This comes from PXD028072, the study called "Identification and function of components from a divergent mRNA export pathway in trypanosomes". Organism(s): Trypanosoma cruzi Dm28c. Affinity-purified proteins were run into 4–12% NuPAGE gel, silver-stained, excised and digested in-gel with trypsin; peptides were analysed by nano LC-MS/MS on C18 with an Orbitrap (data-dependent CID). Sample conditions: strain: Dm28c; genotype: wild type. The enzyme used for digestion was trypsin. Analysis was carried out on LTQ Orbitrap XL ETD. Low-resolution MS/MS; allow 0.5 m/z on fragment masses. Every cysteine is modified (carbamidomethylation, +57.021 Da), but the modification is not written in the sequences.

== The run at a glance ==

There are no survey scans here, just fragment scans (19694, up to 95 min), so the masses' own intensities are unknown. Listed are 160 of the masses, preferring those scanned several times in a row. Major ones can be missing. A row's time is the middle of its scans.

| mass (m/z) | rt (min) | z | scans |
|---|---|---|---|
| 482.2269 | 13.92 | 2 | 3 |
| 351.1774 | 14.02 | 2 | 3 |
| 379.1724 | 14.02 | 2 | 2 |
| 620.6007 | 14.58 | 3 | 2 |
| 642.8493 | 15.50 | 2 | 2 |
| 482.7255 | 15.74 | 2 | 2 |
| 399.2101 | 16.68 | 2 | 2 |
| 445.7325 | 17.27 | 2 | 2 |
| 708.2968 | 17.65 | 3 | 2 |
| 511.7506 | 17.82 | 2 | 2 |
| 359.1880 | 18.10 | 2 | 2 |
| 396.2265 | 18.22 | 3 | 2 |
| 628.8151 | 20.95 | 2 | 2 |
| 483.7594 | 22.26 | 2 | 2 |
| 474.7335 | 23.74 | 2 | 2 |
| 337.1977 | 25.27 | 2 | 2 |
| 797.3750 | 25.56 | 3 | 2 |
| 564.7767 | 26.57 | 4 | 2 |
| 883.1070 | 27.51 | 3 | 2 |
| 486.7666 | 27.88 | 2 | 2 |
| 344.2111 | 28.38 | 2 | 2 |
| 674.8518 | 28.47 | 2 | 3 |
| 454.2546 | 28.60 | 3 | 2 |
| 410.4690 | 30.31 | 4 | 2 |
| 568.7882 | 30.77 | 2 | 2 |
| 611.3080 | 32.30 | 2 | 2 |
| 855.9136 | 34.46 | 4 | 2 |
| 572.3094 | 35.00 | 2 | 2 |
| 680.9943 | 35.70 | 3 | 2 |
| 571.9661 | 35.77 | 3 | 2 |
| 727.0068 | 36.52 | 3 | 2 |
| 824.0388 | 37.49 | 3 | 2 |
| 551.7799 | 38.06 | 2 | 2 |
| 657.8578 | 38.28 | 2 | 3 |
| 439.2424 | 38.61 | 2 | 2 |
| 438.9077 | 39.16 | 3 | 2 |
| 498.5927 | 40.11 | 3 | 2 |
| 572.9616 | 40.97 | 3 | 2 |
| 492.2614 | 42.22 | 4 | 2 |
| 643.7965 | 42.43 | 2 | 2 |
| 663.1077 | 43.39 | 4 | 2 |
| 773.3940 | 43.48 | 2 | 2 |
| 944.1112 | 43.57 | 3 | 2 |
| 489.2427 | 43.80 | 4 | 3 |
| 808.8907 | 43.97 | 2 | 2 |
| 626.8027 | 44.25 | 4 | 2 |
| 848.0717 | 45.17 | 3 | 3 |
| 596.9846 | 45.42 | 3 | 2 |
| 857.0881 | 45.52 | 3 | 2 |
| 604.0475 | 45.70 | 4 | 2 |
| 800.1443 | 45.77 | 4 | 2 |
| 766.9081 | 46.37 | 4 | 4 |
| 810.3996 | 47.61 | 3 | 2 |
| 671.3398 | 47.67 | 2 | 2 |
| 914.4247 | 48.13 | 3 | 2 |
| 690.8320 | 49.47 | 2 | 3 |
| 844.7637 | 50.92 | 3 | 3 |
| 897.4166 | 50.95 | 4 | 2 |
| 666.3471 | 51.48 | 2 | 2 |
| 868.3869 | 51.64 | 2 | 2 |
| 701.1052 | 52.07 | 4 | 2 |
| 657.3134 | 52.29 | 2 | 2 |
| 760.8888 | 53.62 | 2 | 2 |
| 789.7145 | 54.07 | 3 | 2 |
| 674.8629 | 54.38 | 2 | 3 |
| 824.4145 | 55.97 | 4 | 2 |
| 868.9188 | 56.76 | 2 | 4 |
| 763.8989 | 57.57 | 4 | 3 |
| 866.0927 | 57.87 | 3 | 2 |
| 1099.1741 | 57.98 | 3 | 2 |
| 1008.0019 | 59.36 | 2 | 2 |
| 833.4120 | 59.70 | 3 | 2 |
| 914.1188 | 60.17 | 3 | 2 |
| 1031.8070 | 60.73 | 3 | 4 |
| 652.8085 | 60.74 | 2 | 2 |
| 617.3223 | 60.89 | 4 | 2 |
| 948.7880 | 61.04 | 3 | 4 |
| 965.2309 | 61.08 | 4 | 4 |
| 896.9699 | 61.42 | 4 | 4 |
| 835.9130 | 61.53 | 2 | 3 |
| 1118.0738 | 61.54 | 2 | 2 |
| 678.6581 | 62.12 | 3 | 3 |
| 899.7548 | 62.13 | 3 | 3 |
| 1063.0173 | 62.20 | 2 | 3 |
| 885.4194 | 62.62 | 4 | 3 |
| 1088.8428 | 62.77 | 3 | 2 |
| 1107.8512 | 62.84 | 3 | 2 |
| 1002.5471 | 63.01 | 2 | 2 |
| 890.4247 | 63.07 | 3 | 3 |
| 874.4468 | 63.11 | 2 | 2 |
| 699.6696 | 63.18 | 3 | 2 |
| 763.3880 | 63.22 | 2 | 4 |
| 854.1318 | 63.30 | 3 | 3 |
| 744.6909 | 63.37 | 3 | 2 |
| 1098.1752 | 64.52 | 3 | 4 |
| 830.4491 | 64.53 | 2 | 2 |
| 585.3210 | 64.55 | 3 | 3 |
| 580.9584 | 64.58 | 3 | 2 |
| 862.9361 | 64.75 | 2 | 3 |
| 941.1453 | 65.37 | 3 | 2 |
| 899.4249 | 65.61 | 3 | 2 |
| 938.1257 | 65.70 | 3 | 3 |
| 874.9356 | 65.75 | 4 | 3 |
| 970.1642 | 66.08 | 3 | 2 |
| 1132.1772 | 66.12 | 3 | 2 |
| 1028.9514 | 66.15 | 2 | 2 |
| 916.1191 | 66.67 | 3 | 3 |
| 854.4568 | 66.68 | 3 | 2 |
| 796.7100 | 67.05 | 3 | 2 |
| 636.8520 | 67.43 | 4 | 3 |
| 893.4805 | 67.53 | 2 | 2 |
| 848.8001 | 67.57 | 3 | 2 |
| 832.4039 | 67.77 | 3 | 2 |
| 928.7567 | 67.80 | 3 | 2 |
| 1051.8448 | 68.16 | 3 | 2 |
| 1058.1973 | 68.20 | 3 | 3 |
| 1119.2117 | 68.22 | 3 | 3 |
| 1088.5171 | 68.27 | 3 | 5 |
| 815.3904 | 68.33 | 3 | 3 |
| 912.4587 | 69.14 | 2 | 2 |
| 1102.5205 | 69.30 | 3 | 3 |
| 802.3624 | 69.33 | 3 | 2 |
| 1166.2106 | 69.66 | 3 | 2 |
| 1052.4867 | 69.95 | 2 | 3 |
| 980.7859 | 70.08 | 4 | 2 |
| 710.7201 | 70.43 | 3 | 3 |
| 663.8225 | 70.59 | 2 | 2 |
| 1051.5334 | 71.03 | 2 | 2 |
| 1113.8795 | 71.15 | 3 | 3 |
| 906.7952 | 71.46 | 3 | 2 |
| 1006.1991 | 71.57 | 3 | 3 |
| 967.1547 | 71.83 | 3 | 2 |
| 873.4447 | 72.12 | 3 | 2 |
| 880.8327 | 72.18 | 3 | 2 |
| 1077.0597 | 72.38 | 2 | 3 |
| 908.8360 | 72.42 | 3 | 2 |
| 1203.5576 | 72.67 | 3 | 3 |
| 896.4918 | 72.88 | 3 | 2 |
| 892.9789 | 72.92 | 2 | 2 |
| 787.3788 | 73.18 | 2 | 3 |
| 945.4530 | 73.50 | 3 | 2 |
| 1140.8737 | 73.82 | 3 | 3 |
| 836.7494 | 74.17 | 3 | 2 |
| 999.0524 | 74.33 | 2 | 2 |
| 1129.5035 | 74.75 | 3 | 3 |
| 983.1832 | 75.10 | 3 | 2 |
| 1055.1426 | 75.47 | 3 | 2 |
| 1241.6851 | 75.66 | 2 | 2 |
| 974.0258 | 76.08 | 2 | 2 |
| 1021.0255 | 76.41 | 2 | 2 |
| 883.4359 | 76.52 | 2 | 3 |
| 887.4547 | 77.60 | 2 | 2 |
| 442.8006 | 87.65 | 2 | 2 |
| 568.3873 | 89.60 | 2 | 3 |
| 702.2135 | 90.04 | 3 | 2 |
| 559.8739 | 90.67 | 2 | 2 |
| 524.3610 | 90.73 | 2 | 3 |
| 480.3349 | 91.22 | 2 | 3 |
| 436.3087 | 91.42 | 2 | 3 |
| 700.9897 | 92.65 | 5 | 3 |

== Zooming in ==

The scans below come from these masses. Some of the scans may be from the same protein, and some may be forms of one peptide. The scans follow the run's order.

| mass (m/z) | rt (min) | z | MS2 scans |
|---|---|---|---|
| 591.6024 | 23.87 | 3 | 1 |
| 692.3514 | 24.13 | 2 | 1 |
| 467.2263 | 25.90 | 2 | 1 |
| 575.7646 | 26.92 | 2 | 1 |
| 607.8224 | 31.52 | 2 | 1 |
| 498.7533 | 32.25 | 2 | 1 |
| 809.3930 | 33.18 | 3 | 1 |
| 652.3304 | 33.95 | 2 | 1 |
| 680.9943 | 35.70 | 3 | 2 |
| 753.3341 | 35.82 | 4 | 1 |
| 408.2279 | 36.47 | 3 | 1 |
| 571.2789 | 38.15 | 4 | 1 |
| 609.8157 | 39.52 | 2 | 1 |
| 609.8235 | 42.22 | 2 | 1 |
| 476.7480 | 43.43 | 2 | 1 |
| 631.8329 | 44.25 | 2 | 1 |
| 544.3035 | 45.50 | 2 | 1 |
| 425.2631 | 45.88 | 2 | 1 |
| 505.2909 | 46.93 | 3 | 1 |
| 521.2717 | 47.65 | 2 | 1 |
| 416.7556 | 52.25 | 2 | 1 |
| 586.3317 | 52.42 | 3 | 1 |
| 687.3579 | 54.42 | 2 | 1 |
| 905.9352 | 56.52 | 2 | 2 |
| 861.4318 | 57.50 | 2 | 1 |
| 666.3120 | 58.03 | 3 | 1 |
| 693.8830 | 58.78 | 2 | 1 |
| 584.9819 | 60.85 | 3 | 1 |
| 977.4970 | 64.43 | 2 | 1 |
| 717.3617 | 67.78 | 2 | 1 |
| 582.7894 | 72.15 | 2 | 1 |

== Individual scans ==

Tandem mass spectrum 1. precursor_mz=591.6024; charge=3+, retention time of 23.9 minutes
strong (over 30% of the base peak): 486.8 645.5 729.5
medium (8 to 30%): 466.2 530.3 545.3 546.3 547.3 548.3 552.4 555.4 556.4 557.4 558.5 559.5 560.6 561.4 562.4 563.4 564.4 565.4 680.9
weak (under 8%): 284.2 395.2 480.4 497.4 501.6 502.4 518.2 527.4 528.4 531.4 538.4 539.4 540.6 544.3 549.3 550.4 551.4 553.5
Assignment: EGEPADATGGGDADAPSKK - probable
Source protein: Uncharacterized protein (C4B63_4g515, A0A2V2VY74)
Labelled peaks:
530.3	y5
552.4	y12^2+
680.9	y15^2+
729.5	y16^2+
486.8	y16^3+
395.2	b4-H2O
466.2	b5-H2O
645.5	y6 or y14^2+

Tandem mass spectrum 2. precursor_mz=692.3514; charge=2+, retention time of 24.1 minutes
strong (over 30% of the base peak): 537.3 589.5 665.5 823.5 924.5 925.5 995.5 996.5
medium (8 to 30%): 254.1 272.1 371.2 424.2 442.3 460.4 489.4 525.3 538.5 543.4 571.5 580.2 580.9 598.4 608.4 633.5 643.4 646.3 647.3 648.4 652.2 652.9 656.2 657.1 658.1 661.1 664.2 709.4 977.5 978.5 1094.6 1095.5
Assignment: TSTVATNTASTTTK - secure
Source protein: Uncharacterized protein (C4B63_4g515, A0A2V2VY74)
Labelled peaks:
537.3	y5
608.4	y6
709.4	y7
823.5	y8
924.5	y9
995.5	y10
1094.6	y11
598.4	y12^2+
460.4	b5
977.5	y10-H2O
589.5	y12-H2O^2+
272.1	b3-H2O
371.2	b4-H2O
442.3	b5-H2O
543.4	b6-H2O
647.3	a7
538.5	y5 M+1
925.5	y9 M+1
996.5	y10 M+1
1095.5	y11 M+1

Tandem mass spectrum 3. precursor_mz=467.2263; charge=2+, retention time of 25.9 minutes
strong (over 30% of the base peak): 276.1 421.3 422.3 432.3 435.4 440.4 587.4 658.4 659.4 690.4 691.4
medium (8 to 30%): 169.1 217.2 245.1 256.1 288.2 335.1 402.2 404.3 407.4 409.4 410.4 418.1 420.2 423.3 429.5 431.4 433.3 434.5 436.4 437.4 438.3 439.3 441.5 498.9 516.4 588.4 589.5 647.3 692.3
Assignment: DCAAQLQK - secure
Source protein: RNA helicase (TCDM_05235, V5BJB5)
Labelled peaks:
516.4	y4
587.4	y5
658.4	y6
276.1	b2
418.1	b4
588.4	y5 M+1

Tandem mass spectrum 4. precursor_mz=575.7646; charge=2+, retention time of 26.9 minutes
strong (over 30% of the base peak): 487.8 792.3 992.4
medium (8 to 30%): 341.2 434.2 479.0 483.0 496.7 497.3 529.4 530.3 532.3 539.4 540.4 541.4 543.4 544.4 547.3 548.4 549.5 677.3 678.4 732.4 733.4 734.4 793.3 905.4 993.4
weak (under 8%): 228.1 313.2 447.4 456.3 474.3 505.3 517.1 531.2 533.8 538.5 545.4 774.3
Assignment: SASIDDGADATK - secure
Source protein: Uncharacterized protein (C4B63_4g515, A0A2V2VY74)
Labelled peaks:
434.2	y4
505.3	y5
677.3	y7
792.3	y8
905.4	y9
992.4	y10
496.7	y10^2+
532.3	y11^2+
474.3	b5
774.3	y8-H2O
487.8	y10-H2O^2+
228.1	b3-H2O
341.2	b4-H2O
456.3	b5-H2O
678.4	y7 M+1
793.3	y8 M+1
993.4	y10 M+1

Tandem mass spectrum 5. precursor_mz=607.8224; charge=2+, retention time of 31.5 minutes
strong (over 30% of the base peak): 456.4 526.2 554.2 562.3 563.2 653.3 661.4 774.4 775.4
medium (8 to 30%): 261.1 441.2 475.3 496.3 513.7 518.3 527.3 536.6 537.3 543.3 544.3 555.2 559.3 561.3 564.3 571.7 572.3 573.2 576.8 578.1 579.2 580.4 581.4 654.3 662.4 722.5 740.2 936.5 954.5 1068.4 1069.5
Assignment: STDHLVSTLNK - secure
Source protein: Uncharacterized protein (C4B63_4g515, A0A2V2VY74)
Labelled peaks:
261.1	y2
475.3	y4
562.3	y5
661.4	y6
774.4	y7
456.4	y8^2+
513.7	y9^2+
441.2	b4
554.2	b5
653.3	b6
740.2	b7
954.5	b9
1068.4	b10
544.3	y5-H2O
936.5	b9-H2O
555.2	b5 M+1
563.2	y5 M+1
654.3	b6 M+1
662.4	y6 M+1
775.4	y7 M+1

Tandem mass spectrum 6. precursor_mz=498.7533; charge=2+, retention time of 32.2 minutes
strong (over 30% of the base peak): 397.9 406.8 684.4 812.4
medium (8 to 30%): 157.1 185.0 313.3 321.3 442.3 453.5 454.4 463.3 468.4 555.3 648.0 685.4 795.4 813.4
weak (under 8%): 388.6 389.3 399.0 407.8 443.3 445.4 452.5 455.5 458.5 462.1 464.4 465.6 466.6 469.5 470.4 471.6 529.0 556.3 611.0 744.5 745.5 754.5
Assignment: ALQESFSSK - secure
Source protein: Uncharacterized protein (C4B63_4g515, A0A2V2VY74)
Labelled peaks:
321.3	y3
468.4	y4
555.3	y5
684.4	y6
812.4	y7
406.8	y7^2+
463.3	y8^2+
313.3	b3
442.3	b4
795.4	y7-NH3
397.9	y7-H2O^2+
454.4	y8-H2O^2+
745.5	b7-H2O
157.1	a2
469.5	y4 M+1
556.3	y5 M+1
685.4	y6 M+1
813.4	y7 M+1

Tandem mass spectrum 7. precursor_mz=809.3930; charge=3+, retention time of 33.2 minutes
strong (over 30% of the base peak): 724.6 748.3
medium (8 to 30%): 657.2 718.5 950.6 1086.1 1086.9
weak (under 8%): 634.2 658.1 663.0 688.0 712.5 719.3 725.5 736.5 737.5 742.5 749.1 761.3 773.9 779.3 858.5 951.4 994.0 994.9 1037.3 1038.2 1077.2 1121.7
Assignment: ALAPSSPSGNAVSSNHSSNNLTASR - probable
Source protein: RNA helicase (TCDM_05235, V5BJB5)
Labelled peaks:
688.0	y13^2+
950.6	y19^2+
994.0	y20^2+
1086.1	y22^2+
724.6	y22^3+
748.3	y23^3+
657.2	y20-H2O^3+
718.5	y22-H2O^3+
773.9	b17-H2O^2+

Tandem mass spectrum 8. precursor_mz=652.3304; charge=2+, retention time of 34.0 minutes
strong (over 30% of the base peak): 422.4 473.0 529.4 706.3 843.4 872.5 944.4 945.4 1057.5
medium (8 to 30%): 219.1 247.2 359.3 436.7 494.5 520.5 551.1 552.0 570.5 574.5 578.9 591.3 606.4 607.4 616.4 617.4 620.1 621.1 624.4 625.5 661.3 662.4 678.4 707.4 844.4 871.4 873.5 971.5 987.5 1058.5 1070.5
Assignment: FVITHDEEVSK - secure
Source protein: Uncharacterized protein (C4B63_4g515, A0A2V2VY74)
Labelled peaks:
591.3	y5
706.3	y6
843.4	y7
422.4	y7^2+
944.4	y8
473.0	y8^2+
1057.5	y9
529.4	y9^2+
578.9	y10^2+
247.2	b2
971.5	b8
1070.5	b9
219.1	a2
707.4	y6 M+1
844.4	y7 M+1
945.4	y8 M+1
1058.5	y9 M+1

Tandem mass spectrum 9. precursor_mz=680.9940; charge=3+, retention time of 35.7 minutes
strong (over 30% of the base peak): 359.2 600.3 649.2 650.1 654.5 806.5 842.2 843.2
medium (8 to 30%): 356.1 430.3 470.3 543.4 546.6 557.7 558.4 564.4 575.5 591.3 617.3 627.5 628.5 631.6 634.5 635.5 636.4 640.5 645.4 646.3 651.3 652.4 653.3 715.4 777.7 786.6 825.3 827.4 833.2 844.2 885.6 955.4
Assignment: AAGGVNPSSNSGGAAGADGIASPR - probable
Source protein: RNA helicase (TCDM_05235, V5BJB5)
Labelled peaks:
359.2	y3
430.3	y4
543.4	y5
600.3	y6
715.4	y7
356.1	b5
470.3	b6
654.5	b8
564.4	b14^2+
628.5	b16^2+
806.5	b20^2+
842.2	b21^2+
885.6	b22^2+
636.4	b8-H2O
827.4	a10
786.6	y8 or y18^2+

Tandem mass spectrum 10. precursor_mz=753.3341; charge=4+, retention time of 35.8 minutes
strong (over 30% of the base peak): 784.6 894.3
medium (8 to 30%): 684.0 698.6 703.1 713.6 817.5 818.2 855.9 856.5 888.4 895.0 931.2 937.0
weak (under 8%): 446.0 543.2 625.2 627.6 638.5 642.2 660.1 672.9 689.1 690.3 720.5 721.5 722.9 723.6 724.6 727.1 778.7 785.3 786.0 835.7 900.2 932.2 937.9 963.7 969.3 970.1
Assignment: DSQDDVTAENHEGETERQPPEAEDALK - secure
Source protein: Uncharacterized protein (C4B63_4g515, A0A2V2VY74)
Labelled peaks:
684.0	y18^3+
784.6	y21^3+
817.5	y22^3+
937.0	y25^3+
660.1	b6
543.2	b5-H2O
642.2	b6-H2O
855.9	y23^3+ or b23^3+
894.3	y24^3+ or b24^3+

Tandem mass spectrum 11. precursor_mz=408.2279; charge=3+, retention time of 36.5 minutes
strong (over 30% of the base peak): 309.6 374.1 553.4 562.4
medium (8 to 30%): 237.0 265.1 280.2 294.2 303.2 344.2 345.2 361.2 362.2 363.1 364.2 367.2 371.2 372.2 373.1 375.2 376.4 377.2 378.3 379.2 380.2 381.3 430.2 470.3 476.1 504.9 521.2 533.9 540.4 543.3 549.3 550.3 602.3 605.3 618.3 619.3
Assignment: VGIHPTPFQAR - secure
Source protein: RNA helicase (TCDM_05235, V5BJB5)
Labelled peaks:
374.1	y3
521.2	y4
618.3	y5
309.6	y5^2+
533.9	y9^2+
562.4	y10^2+
605.3	b6
303.2	b6^2+
553.4	y10-H2O^2+
375.2	y3 M+1
619.3	y5 M+1

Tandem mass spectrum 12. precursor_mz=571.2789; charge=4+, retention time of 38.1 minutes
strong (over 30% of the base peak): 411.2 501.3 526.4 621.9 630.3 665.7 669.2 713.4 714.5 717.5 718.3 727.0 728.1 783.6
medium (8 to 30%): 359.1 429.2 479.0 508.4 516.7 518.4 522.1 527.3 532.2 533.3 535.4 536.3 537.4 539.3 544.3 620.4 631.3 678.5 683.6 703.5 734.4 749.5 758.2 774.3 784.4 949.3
Assignment: HCGQDAVQRPSESLSENVLR - secure
Source protein: Uncharacterized protein (C4B63_4g515, A0A2V2VY74)
Labelled peaks:
501.3	y4
630.3	y5
717.5	y6
758.2	y13^2+
669.2	b6
683.6	b12^2+
727.0	b13^2+
783.6	b14^2+
665.7	b18^3+
703.5	b19^3+
774.3	b14-H2O^2+
631.3	y5 M+1

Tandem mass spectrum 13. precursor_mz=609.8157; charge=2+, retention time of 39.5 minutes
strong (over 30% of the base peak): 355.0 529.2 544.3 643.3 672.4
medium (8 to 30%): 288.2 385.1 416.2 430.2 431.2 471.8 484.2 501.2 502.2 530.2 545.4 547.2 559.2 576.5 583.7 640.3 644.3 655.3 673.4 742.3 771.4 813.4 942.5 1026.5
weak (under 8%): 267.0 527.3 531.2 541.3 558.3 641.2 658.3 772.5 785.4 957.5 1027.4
Assignment: EFGNVQQQLR - secure
Source protein: Uncharacterized protein (C4B63_4g515, A0A2V2VY74)
Labelled peaks:
288.2	y2
416.2	y3
544.3	y4
672.4	y5
771.4	y6
942.5	y8
471.8	y8^2+
547.2	b5
527.3	y4-NH3
655.3	y5-NH3
430.2	b4-H2O
529.2	b5-H2O
658.3	b6-NH3
785.4	b7-H2O
1026.5	b9-H2O
545.4	y4 M+1
673.4	y5 M+1
772.5	y6 M+1

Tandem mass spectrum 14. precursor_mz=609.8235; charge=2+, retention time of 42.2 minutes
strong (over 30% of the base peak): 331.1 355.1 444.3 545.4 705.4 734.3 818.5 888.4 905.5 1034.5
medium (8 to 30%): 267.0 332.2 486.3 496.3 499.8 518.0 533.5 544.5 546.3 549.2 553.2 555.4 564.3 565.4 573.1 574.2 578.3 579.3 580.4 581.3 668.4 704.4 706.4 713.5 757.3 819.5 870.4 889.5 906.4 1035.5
Assignment: LAESLCTLPSK - secure
Source protein: Uncharacterized protein (C4B63_4g515, A0A2V2VY74)
Labelled peaks:
331.1	y3
444.3	y4
545.4	y5
705.4	y6
818.5	y7
905.5	y8
1034.5	y9
518.0	y9^2+
888.4	b8
544.5	y10-H2O^2+
496.3	b5-H2O
757.3	b7-H2O
870.4	b8-H2O
486.3	a5
546.3	y5 M+1
706.4	y6 M+1
819.5	y7 M+1
889.5	b8 M+1
906.4	y8 M+1
1035.5	y9 M+1

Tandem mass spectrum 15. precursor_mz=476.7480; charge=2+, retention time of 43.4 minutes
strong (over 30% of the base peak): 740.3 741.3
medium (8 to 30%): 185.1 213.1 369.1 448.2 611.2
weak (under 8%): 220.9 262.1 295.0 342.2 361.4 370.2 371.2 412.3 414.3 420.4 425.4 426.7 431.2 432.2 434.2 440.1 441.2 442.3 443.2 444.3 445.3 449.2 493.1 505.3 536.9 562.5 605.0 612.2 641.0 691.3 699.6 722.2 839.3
Assignment: LVEYWSR - secure
Source protein: Uncharacterized protein (C4B63_4g515, A0A2V2VY74)
Labelled peaks:
262.1	y2
448.2	y3
611.2	y4
740.3	y5
839.3	y6
213.1	b2
342.2	b3
505.3	b4
691.3	b5
431.2	y3-NH3
722.2	y5-H2O
185.1	a2
449.2	y3 M+1
612.2	y4 M+1
741.3	y5 M+1

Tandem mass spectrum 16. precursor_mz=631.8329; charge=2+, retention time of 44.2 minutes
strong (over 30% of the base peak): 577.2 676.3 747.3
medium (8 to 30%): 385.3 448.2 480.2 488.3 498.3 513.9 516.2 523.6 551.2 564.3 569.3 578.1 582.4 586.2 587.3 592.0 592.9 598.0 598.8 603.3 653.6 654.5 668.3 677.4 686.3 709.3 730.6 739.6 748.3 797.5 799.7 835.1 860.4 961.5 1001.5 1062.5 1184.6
Assignment: SITTLAVEDASR - uncertain; SITTIAVEDASR - uncertain
Source protein: RNA helicase (TCDM_05235, V5BJB5)
Labelled peaks for the leading candidate:
448.2	y4
577.2	y5
676.3	y6
747.3	y7
860.4	y8
961.5	y9
1062.5	y10
516.2	b5
587.3	b6
686.3	b7
1001.5	b10
385.3	b4-H2O
498.3	b5-H2O
569.3	b6-H2O
668.3	b7-H2O
488.3	a5
578.1	y5 M+1
677.4	y6 M+1
748.3	y7 M+1

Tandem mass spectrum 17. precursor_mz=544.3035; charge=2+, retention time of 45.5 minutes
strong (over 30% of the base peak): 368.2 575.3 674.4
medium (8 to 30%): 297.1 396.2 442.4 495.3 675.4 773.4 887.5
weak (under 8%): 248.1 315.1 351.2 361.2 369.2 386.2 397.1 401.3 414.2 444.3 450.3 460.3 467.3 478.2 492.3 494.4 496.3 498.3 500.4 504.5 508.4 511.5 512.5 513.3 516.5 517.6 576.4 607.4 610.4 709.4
Assignment: EANVVDVITK - secure
Source protein: Uncharacterized protein (C4B63_4g515, A0A2V2VY74)
Labelled peaks:
248.1	y2
361.2	y3
460.3	y4
575.3	y5
674.4	y6
773.4	y7
887.5	y8
444.3	y8^2+
315.1	b3
414.2	b4
513.3	b5
442.4	y4-H2O
297.1	b3-H2O
396.2	b4-H2O
495.3	b5-H2O
610.4	b6-H2O
709.4	b7-H2O
386.2	a4
576.4	y5 M+1
675.4	y6 M+1

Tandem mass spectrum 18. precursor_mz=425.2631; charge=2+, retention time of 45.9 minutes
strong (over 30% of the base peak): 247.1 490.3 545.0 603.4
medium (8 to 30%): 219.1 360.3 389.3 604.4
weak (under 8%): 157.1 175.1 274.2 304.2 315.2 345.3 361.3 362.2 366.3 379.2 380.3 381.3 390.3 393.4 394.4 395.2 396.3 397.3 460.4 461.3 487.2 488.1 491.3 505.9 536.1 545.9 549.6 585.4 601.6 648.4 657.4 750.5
Assignment: VFITTLR - secure
Source protein: RNA helicase (TCDM_05235, V5BJB5)
Labelled peaks:
175.1	y1
389.3	y3
490.3	y4
603.4	y5
750.5	y6
247.1	b2
360.3	b3
461.3	b4
157.1	y1-H2O
585.4	y5-H2O
657.4	b6-H2O
219.1	a2
361.3	b3 M+1
390.3	y3 M+1
491.3	y4 M+1
604.4	y5 M+1

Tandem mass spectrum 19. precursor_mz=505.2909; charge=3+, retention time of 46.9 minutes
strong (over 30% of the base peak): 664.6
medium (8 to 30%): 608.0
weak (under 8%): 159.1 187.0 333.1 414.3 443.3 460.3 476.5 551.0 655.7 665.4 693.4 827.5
Assignment: SVLNLVEGNKLEAK - probable
Source protein: Uncharacterized protein (C4B63_4g515, A0A2V2VY74)
Labelled peaks:
460.3	y4
551.0	y10^2+
608.0	y11^2+
664.6	y12^2+
187.0	b2
414.3	b4
159.1	a2

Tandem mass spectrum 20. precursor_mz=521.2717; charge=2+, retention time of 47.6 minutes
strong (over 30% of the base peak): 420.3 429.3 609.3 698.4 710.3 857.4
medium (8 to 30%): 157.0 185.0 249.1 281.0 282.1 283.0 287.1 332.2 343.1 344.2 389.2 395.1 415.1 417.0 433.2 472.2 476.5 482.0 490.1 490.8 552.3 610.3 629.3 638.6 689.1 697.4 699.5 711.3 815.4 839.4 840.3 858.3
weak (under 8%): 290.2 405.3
Assignment: ALFTGYVDR - secure
Source protein: Uncharacterized protein (C4B63_4g515, A0A2V2VY74)
Labelled peaks:
290.2	y2
389.2	y3
552.3	y4
609.3	y5
710.3	y6
857.4	y7
429.3	y7^2+
185.0	b2
332.2	b3
433.2	b4
420.3	y7-H2O^2+
472.2	b5-H2O
405.3	a4
157.0	y1-H2O or a2
839.4	y7-H2O or a8
610.3	y5 M+1
711.3	y6 M+1
858.3	y7 M+1

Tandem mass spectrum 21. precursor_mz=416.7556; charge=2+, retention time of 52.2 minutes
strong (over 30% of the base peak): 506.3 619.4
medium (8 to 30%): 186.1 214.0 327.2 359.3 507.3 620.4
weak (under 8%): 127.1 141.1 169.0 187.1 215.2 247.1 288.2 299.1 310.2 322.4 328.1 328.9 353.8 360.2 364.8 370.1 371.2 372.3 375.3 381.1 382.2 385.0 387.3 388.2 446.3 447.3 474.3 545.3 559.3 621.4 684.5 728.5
Assignment: NVLFALR - secure
Source protein: Uncharacterized protein (C4B63_4g515, A0A2V2VY74)
Labelled peaks:
288.2	y2
359.3	y3
506.3	y4
619.4	y5
214.0	b2
327.2	b3
474.3	b4
545.3	b5
186.1	a2
446.3	a4
360.2	y3 M+1
507.3	y4 M+1
620.4	y5 M+1

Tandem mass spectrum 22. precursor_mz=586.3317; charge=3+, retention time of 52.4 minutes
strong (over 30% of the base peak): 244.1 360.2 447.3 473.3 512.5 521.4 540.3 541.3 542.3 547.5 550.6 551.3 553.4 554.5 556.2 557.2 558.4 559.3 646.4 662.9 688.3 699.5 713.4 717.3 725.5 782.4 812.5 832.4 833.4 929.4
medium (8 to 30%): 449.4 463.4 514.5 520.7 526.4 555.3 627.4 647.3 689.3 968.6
Assignment: LKDATAIVLDAAQSAAAK - probable
Source protein: Uncharacterized protein (C4B63_4g515, A0A2V2VY74)
Labelled peaks:
360.2	y4
447.3	y5
646.4	y7
717.3	y8
832.4	y9
473.3	y10^2+
713.4	b7
812.5	b8
463.4	b9^2+
520.7	b10^2+
556.2	b11^2+
699.5	b14^2+
647.3	y7 M+1
833.4	y9 M+1

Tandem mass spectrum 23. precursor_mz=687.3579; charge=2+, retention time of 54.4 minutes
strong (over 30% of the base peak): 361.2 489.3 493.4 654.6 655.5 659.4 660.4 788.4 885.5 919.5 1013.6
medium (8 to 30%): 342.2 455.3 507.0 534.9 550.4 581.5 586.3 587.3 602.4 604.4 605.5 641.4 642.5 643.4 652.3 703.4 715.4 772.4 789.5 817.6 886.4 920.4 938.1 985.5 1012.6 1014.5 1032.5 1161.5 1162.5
Assignment: VIELMEGLQGER - secure
Source protein: Uncharacterized protein (C4B63_4g515, A0A2V2VY74)
Labelled peaks:
361.2	y3
489.3	y4
602.4	y5
659.4	y6
788.4	y7
919.5	y8
1032.5	y9
1161.5	y10
581.5	y10^2+
342.2	b3
455.3	b4
586.3	b5
715.4	b6
772.4	b7
885.5	b8
1013.6	b9
985.5	a9
660.4	y6 M+1
789.5	y7 M+1
886.4	b8 M+1
920.4	y8 M+1
1162.5	y10 M+1

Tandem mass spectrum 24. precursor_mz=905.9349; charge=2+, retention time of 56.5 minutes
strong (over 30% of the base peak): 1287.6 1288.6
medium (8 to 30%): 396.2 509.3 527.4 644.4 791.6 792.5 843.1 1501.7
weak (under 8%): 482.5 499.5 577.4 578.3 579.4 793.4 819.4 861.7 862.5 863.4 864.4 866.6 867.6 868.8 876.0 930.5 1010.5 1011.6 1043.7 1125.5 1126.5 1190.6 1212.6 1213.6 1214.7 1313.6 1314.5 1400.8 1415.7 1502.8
Assignment: VLANTTSDFADVMVDGR - probable
Source protein: RNA helicase (TCDM_05235, V5BJB5)
Labelled peaks:
577.4	y5
791.6	y7
862.5	y8
499.5	b5
482.5	b5-NH3

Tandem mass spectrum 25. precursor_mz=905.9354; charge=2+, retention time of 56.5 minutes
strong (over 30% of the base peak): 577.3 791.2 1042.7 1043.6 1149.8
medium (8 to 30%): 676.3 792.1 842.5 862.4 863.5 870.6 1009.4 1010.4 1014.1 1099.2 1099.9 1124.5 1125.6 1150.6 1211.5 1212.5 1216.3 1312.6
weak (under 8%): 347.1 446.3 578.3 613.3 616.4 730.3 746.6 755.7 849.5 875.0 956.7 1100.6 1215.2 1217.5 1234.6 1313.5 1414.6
The same precursor as scan 24 and at about the same time. Shared peaks include that scan's y5, y7 and y8.
Assignment: VLANTTSDFADVMVDGR - secure
Source protein: RNA helicase (TCDM_05235, V5BJB5)
Labelled peaks:
347.1	y3
446.3	y4
577.3	y5
676.3	y6
791.2	y7
862.4	y8
1009.4	y9
1124.5	y10
1211.5	y11
1312.6	y12
1234.6	b12
578.3	y5 M+1
792.1	y7 M+1
863.5	y8 M+1
1010.4	y9 M+1
1125.6	y10 M+1
1212.5	y11 M+1
1313.5	y12 M+1

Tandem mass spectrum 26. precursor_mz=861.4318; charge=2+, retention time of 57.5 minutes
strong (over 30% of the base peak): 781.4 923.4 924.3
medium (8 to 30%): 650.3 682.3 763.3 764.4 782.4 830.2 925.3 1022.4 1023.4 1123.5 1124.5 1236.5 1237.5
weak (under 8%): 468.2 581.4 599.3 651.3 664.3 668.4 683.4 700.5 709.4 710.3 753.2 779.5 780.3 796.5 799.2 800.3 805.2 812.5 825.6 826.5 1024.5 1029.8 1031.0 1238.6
Assignment: ADVTVLTVPNCFTER - secure
Source protein: Uncharacterized protein (C4B63_4g515, A0A2V2VY74)
Labelled peaks:
923.4	y7
1022.4	y8
1123.5	y9
1236.5	y10
668.4	y11^2+
599.3	b6
700.5	b7
468.2	b5-H2O
581.4	b6-H2O
682.3	b7-H2O
781.4	b8-H2O
683.4	b7-H2O M+1
782.4	b8-H2O M+1
924.3	y7 M+1
1023.4	y8 M+1
1124.5	y9 M+1

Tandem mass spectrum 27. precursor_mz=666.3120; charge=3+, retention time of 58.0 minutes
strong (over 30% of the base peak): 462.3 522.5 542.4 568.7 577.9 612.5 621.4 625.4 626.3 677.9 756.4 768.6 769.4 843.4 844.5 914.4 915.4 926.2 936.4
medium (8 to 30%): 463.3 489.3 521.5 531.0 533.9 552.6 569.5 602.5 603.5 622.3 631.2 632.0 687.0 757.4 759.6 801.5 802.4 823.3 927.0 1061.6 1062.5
Assignment: EAHADGGNALFASMYPAFK - probable
Source protein: Uncharacterized protein (C4B63_4g515, A0A2V2VY74)
Labelled peaks:
462.3	y4
625.4	y5
756.4	y6
843.4	y7
914.4	y8
1061.6	y9
823.3	b9
936.4	b10
542.4	b11^2+
577.9	b12^2+
621.4	b13^2+
687.0	b14^2+
768.6	b15^2+
926.2	b18^2+
463.3	y4 M+1
626.3	y5 M+1
844.5	y7 M+1

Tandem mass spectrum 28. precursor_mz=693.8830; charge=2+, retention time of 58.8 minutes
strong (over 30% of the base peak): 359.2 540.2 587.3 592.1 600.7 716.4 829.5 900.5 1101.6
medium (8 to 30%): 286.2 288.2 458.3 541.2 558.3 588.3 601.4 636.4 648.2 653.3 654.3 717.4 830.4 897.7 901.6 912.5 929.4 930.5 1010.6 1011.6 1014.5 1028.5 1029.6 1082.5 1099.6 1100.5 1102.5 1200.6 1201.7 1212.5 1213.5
Assignment: SVVSNALEEVALR - secure
Source protein: Uncharacterized protein (C4B63_4g515, A0A2V2VY74)
Labelled peaks:
288.2	y2
359.2	y3
458.3	y4
587.3	y5
716.4	y6
829.5	y7
900.5	y8
1014.5	y9
1101.6	y10
1200.6	y11
600.7	y11^2+
286.2	b3
558.3	b6
929.4	b9
1028.5	b10
1099.6	b11
1212.5	b12
540.2	b6-H2O
653.3	b7-H2O
654.3	b7-NH3
912.5	b9-NH3
1010.6	b10-H2O
1082.5	b11-NH3
588.3	y5 M+1
717.4	y6 M+1
830.4	y7 M+1
901.6	y8 M+1
1100.5	b11 M+1
1102.5	y10 M+1
1201.7	y11 M+1
1213.5	b12 M+1

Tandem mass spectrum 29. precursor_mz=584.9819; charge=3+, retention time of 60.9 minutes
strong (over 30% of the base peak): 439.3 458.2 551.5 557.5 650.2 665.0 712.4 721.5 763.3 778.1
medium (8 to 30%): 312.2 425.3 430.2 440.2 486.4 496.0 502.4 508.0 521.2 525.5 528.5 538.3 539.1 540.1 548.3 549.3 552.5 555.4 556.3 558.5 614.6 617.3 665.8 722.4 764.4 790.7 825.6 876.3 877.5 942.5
Assignment: TPLITITHILEGECR - secure
Source protein: Uncharacterized protein (C4B63_4g515, A0A2V2VY74)
Labelled peaks:
521.2	y4
650.2	y5
763.3	y6
876.3	y7
614.6	y10^2+
665.0	y11^2+
721.5	y12^2+
778.1	y13^2+
551.5	y14^3+
312.2	b3
425.3	b4
877.5	b8
496.0	b9^2+
617.3	b11^2+
764.4	y6 M+1

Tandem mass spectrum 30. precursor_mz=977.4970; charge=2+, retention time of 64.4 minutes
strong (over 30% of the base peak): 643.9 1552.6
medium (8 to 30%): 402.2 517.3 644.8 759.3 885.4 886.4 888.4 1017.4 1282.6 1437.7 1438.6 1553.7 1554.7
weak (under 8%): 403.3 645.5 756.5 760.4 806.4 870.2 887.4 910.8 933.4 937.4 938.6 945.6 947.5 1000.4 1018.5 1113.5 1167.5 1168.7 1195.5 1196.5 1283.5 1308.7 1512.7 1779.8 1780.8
Assignment: (pyro)-QQISLDLREELEDVQR - secure
Source protein: Uncharacterized protein (C4B63_4g515, A0A2V2VY74)
Labelled peaks:
402.2	y3
517.3	y4
759.3	y6
888.4	y7
1017.4	y8
643.9	y10^2+
937.4	b8
1195.5	b10
1308.7	b11
1437.7	b12
1552.6	b13
1779.8	b15
1000.4	y8-NH3
1167.5	a10
403.3	y3 M+1
760.4	y6 M+1
1018.5	y8 M+1
1196.5	b10 M+1
1438.6	b12 M+1
1553.7	b13 M+1
1780.8	b15 M+1

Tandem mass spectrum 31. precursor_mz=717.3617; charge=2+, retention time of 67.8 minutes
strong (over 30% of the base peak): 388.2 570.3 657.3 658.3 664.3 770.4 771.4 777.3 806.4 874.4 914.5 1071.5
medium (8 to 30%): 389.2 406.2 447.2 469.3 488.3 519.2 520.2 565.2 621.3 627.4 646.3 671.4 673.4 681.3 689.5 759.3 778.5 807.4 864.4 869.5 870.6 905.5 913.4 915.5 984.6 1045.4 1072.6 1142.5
Assignment: GYAASDVISTFFR - probable
Source protein: Replication factor C (TCDM_07584, V5DA61)
Labelled peaks:
469.3	y3
570.3	y4
657.3	y5
770.4	y6
869.5	y7
984.6	y8
1071.5	y9
1142.5	y10
565.2	b6
664.3	b7
777.3	b8
864.4	b9
646.3	b7-H2O
759.3	b8-H2O
658.3	y5 M+1
771.4	y6 M+1
778.5	b8 M+1
870.6	y7 M+1
1072.6	y9 M+1

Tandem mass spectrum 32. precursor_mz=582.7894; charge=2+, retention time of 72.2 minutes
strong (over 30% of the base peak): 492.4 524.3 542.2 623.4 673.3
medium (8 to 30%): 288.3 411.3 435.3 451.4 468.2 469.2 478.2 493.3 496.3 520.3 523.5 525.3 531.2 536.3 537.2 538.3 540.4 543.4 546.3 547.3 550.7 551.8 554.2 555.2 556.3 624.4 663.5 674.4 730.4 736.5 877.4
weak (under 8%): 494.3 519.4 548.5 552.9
Assignment: (pyro)-QESTLMGFLR - secure
Source protein: RNA helicase (TCDM_05235, V5BJB5)
Labelled peaks:
288.3	y2
435.3	y3
492.4	y4
623.4	y5
736.5	y6
542.2	b5
673.3	b6
730.4	b7
877.4	b8
411.3	b4-H2O
524.3	b5-H2O
493.3	y4 M+1
543.4	b5 M+1
624.4	y5 M+1
674.4	b6 M+1

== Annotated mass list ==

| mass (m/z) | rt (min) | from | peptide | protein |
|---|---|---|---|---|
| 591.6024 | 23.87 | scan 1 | EGEPADATGGGDADAPSKK | Uncharacterized protein (A0A2V2VY74) |
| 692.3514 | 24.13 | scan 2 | TSTVATNTASTTTK | Uncharacterized protein (A0A2V2VY74) |
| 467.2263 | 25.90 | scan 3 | DCAAQLQK | RNA helicase (V5BJB5) |
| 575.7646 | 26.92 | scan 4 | SASIDDGADATK | Uncharacterized protein (A0A2V2VY74) |
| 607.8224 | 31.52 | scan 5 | STDHLVSTLNK | Uncharacterized protein (A0A2V2VY74) |
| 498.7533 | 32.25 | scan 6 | ALQESFSSK | Uncharacterized protein (A0A2V2VY74) |
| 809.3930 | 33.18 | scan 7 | ALAPSSPSGNAVSSNHSSNNLTASR | RNA helicase (V5BJB5) |
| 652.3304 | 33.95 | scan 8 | FVITHDEEVSK | Uncharacterized protein (A0A2V2VY74) |
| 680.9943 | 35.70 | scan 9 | AAGGVNPSSNSGGAAGADGIASPR | RNA helicase (V5BJB5) |
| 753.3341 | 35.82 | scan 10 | DSQDDVTAENHEGETERQPPEAEDALK | Uncharacterized protein (A0A2V2VY74) |
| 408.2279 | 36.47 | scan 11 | VGIHPTPFQAR | RNA helicase (V5BJB5) |
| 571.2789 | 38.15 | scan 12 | HCGQDAVQRPSESLSENVLR | Uncharacterized protein (A0A2V2VY74) |
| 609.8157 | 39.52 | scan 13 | EFGNVQQQLR | Uncharacterized protein (A0A2V2VY74) |
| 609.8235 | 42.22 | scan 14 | LAESLCTLPSK | Uncharacterized protein (A0A2V2VY74) |
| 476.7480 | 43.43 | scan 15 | LVEYWSR | Uncharacterized protein (A0A2V2VY74) |
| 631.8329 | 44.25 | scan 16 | SITTLAVEDASR (I or L uncertain) | RNA helicase (V5BJB5) |
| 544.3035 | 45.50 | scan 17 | EANVVDVITK | Uncharacterized protein (A0A2V2VY74) |
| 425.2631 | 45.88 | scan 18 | VFITTLR | RNA helicase (V5BJB5) |
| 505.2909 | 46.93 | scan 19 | SVLNLVEGNKLEAK | Uncharacterized protein (A0A2V2VY74) |
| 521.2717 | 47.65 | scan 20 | ALFTGYVDR | Uncharacterized protein (A0A2V2VY74) |
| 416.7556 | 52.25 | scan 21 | NVLFALR | Uncharacterized protein (A0A2V2VY74) |
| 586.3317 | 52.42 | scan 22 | LKDATAIVLDAAQSAAAK | Uncharacterized protein (A0A2V2VY74) |
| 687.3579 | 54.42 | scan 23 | VIELMEGLQGER | Uncharacterized protein (A0A2V2VY74) |
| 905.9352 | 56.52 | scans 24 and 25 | VLANTTSDFADVMVDGR | RNA helicase (V5BJB5) |
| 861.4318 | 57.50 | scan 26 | ADVTVLTVPNCFTER | Uncharacterized protein (A0A2V2VY74) |
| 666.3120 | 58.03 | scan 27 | EAHADGGNALFASMYPAFK | Uncharacterized protein (A0A2V2VY74) |
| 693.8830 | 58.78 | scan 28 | SVVSNALEEVALR | Uncharacterized protein (A0A2V2VY74) |
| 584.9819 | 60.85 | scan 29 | TPLITITHILEGECR | Uncharacterized protein (A0A2V2VY74) |
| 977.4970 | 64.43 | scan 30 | (pyro)-QQISLDLREELEDVQR | Uncharacterized protein (A0A2V2VY74) |
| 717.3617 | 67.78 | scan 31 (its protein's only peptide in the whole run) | GYAASDVISTFFR | Replication factor C (V5DA61) (rests on one peptide) |
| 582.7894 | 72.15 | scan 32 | (pyro)-QESTLMGFLR | RNA helicase (V5BJB5) |

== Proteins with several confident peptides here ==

- Scans 1, 2, 4, 5, 6, 8, 10, 12, 13, 14, 15, 17, 19, 20, 21, 22, 23, 26, 27, 28, 29 and 30: 22 peptides of Uncharacterized protein (C4B63_4g515, A0A2V2VY74). These scans cover residues 38-56, 94-104, 145-176, 178-223, 230-243, 321-329, 361-375, 381-390, 419-461, 484-516, 520-537, 540-551, 560-569 and 618-644 of its 783 residues.
- Scans 3, 7, 9, 11, 16, 18, 24, 25 and 32: 8 peptides of RNA helicase (TCDM_05235, V5BJB5). These scans cover residues 23-74, 111-118, 170-176, 188-199, 211-235 and 369-378 of its 628 residues.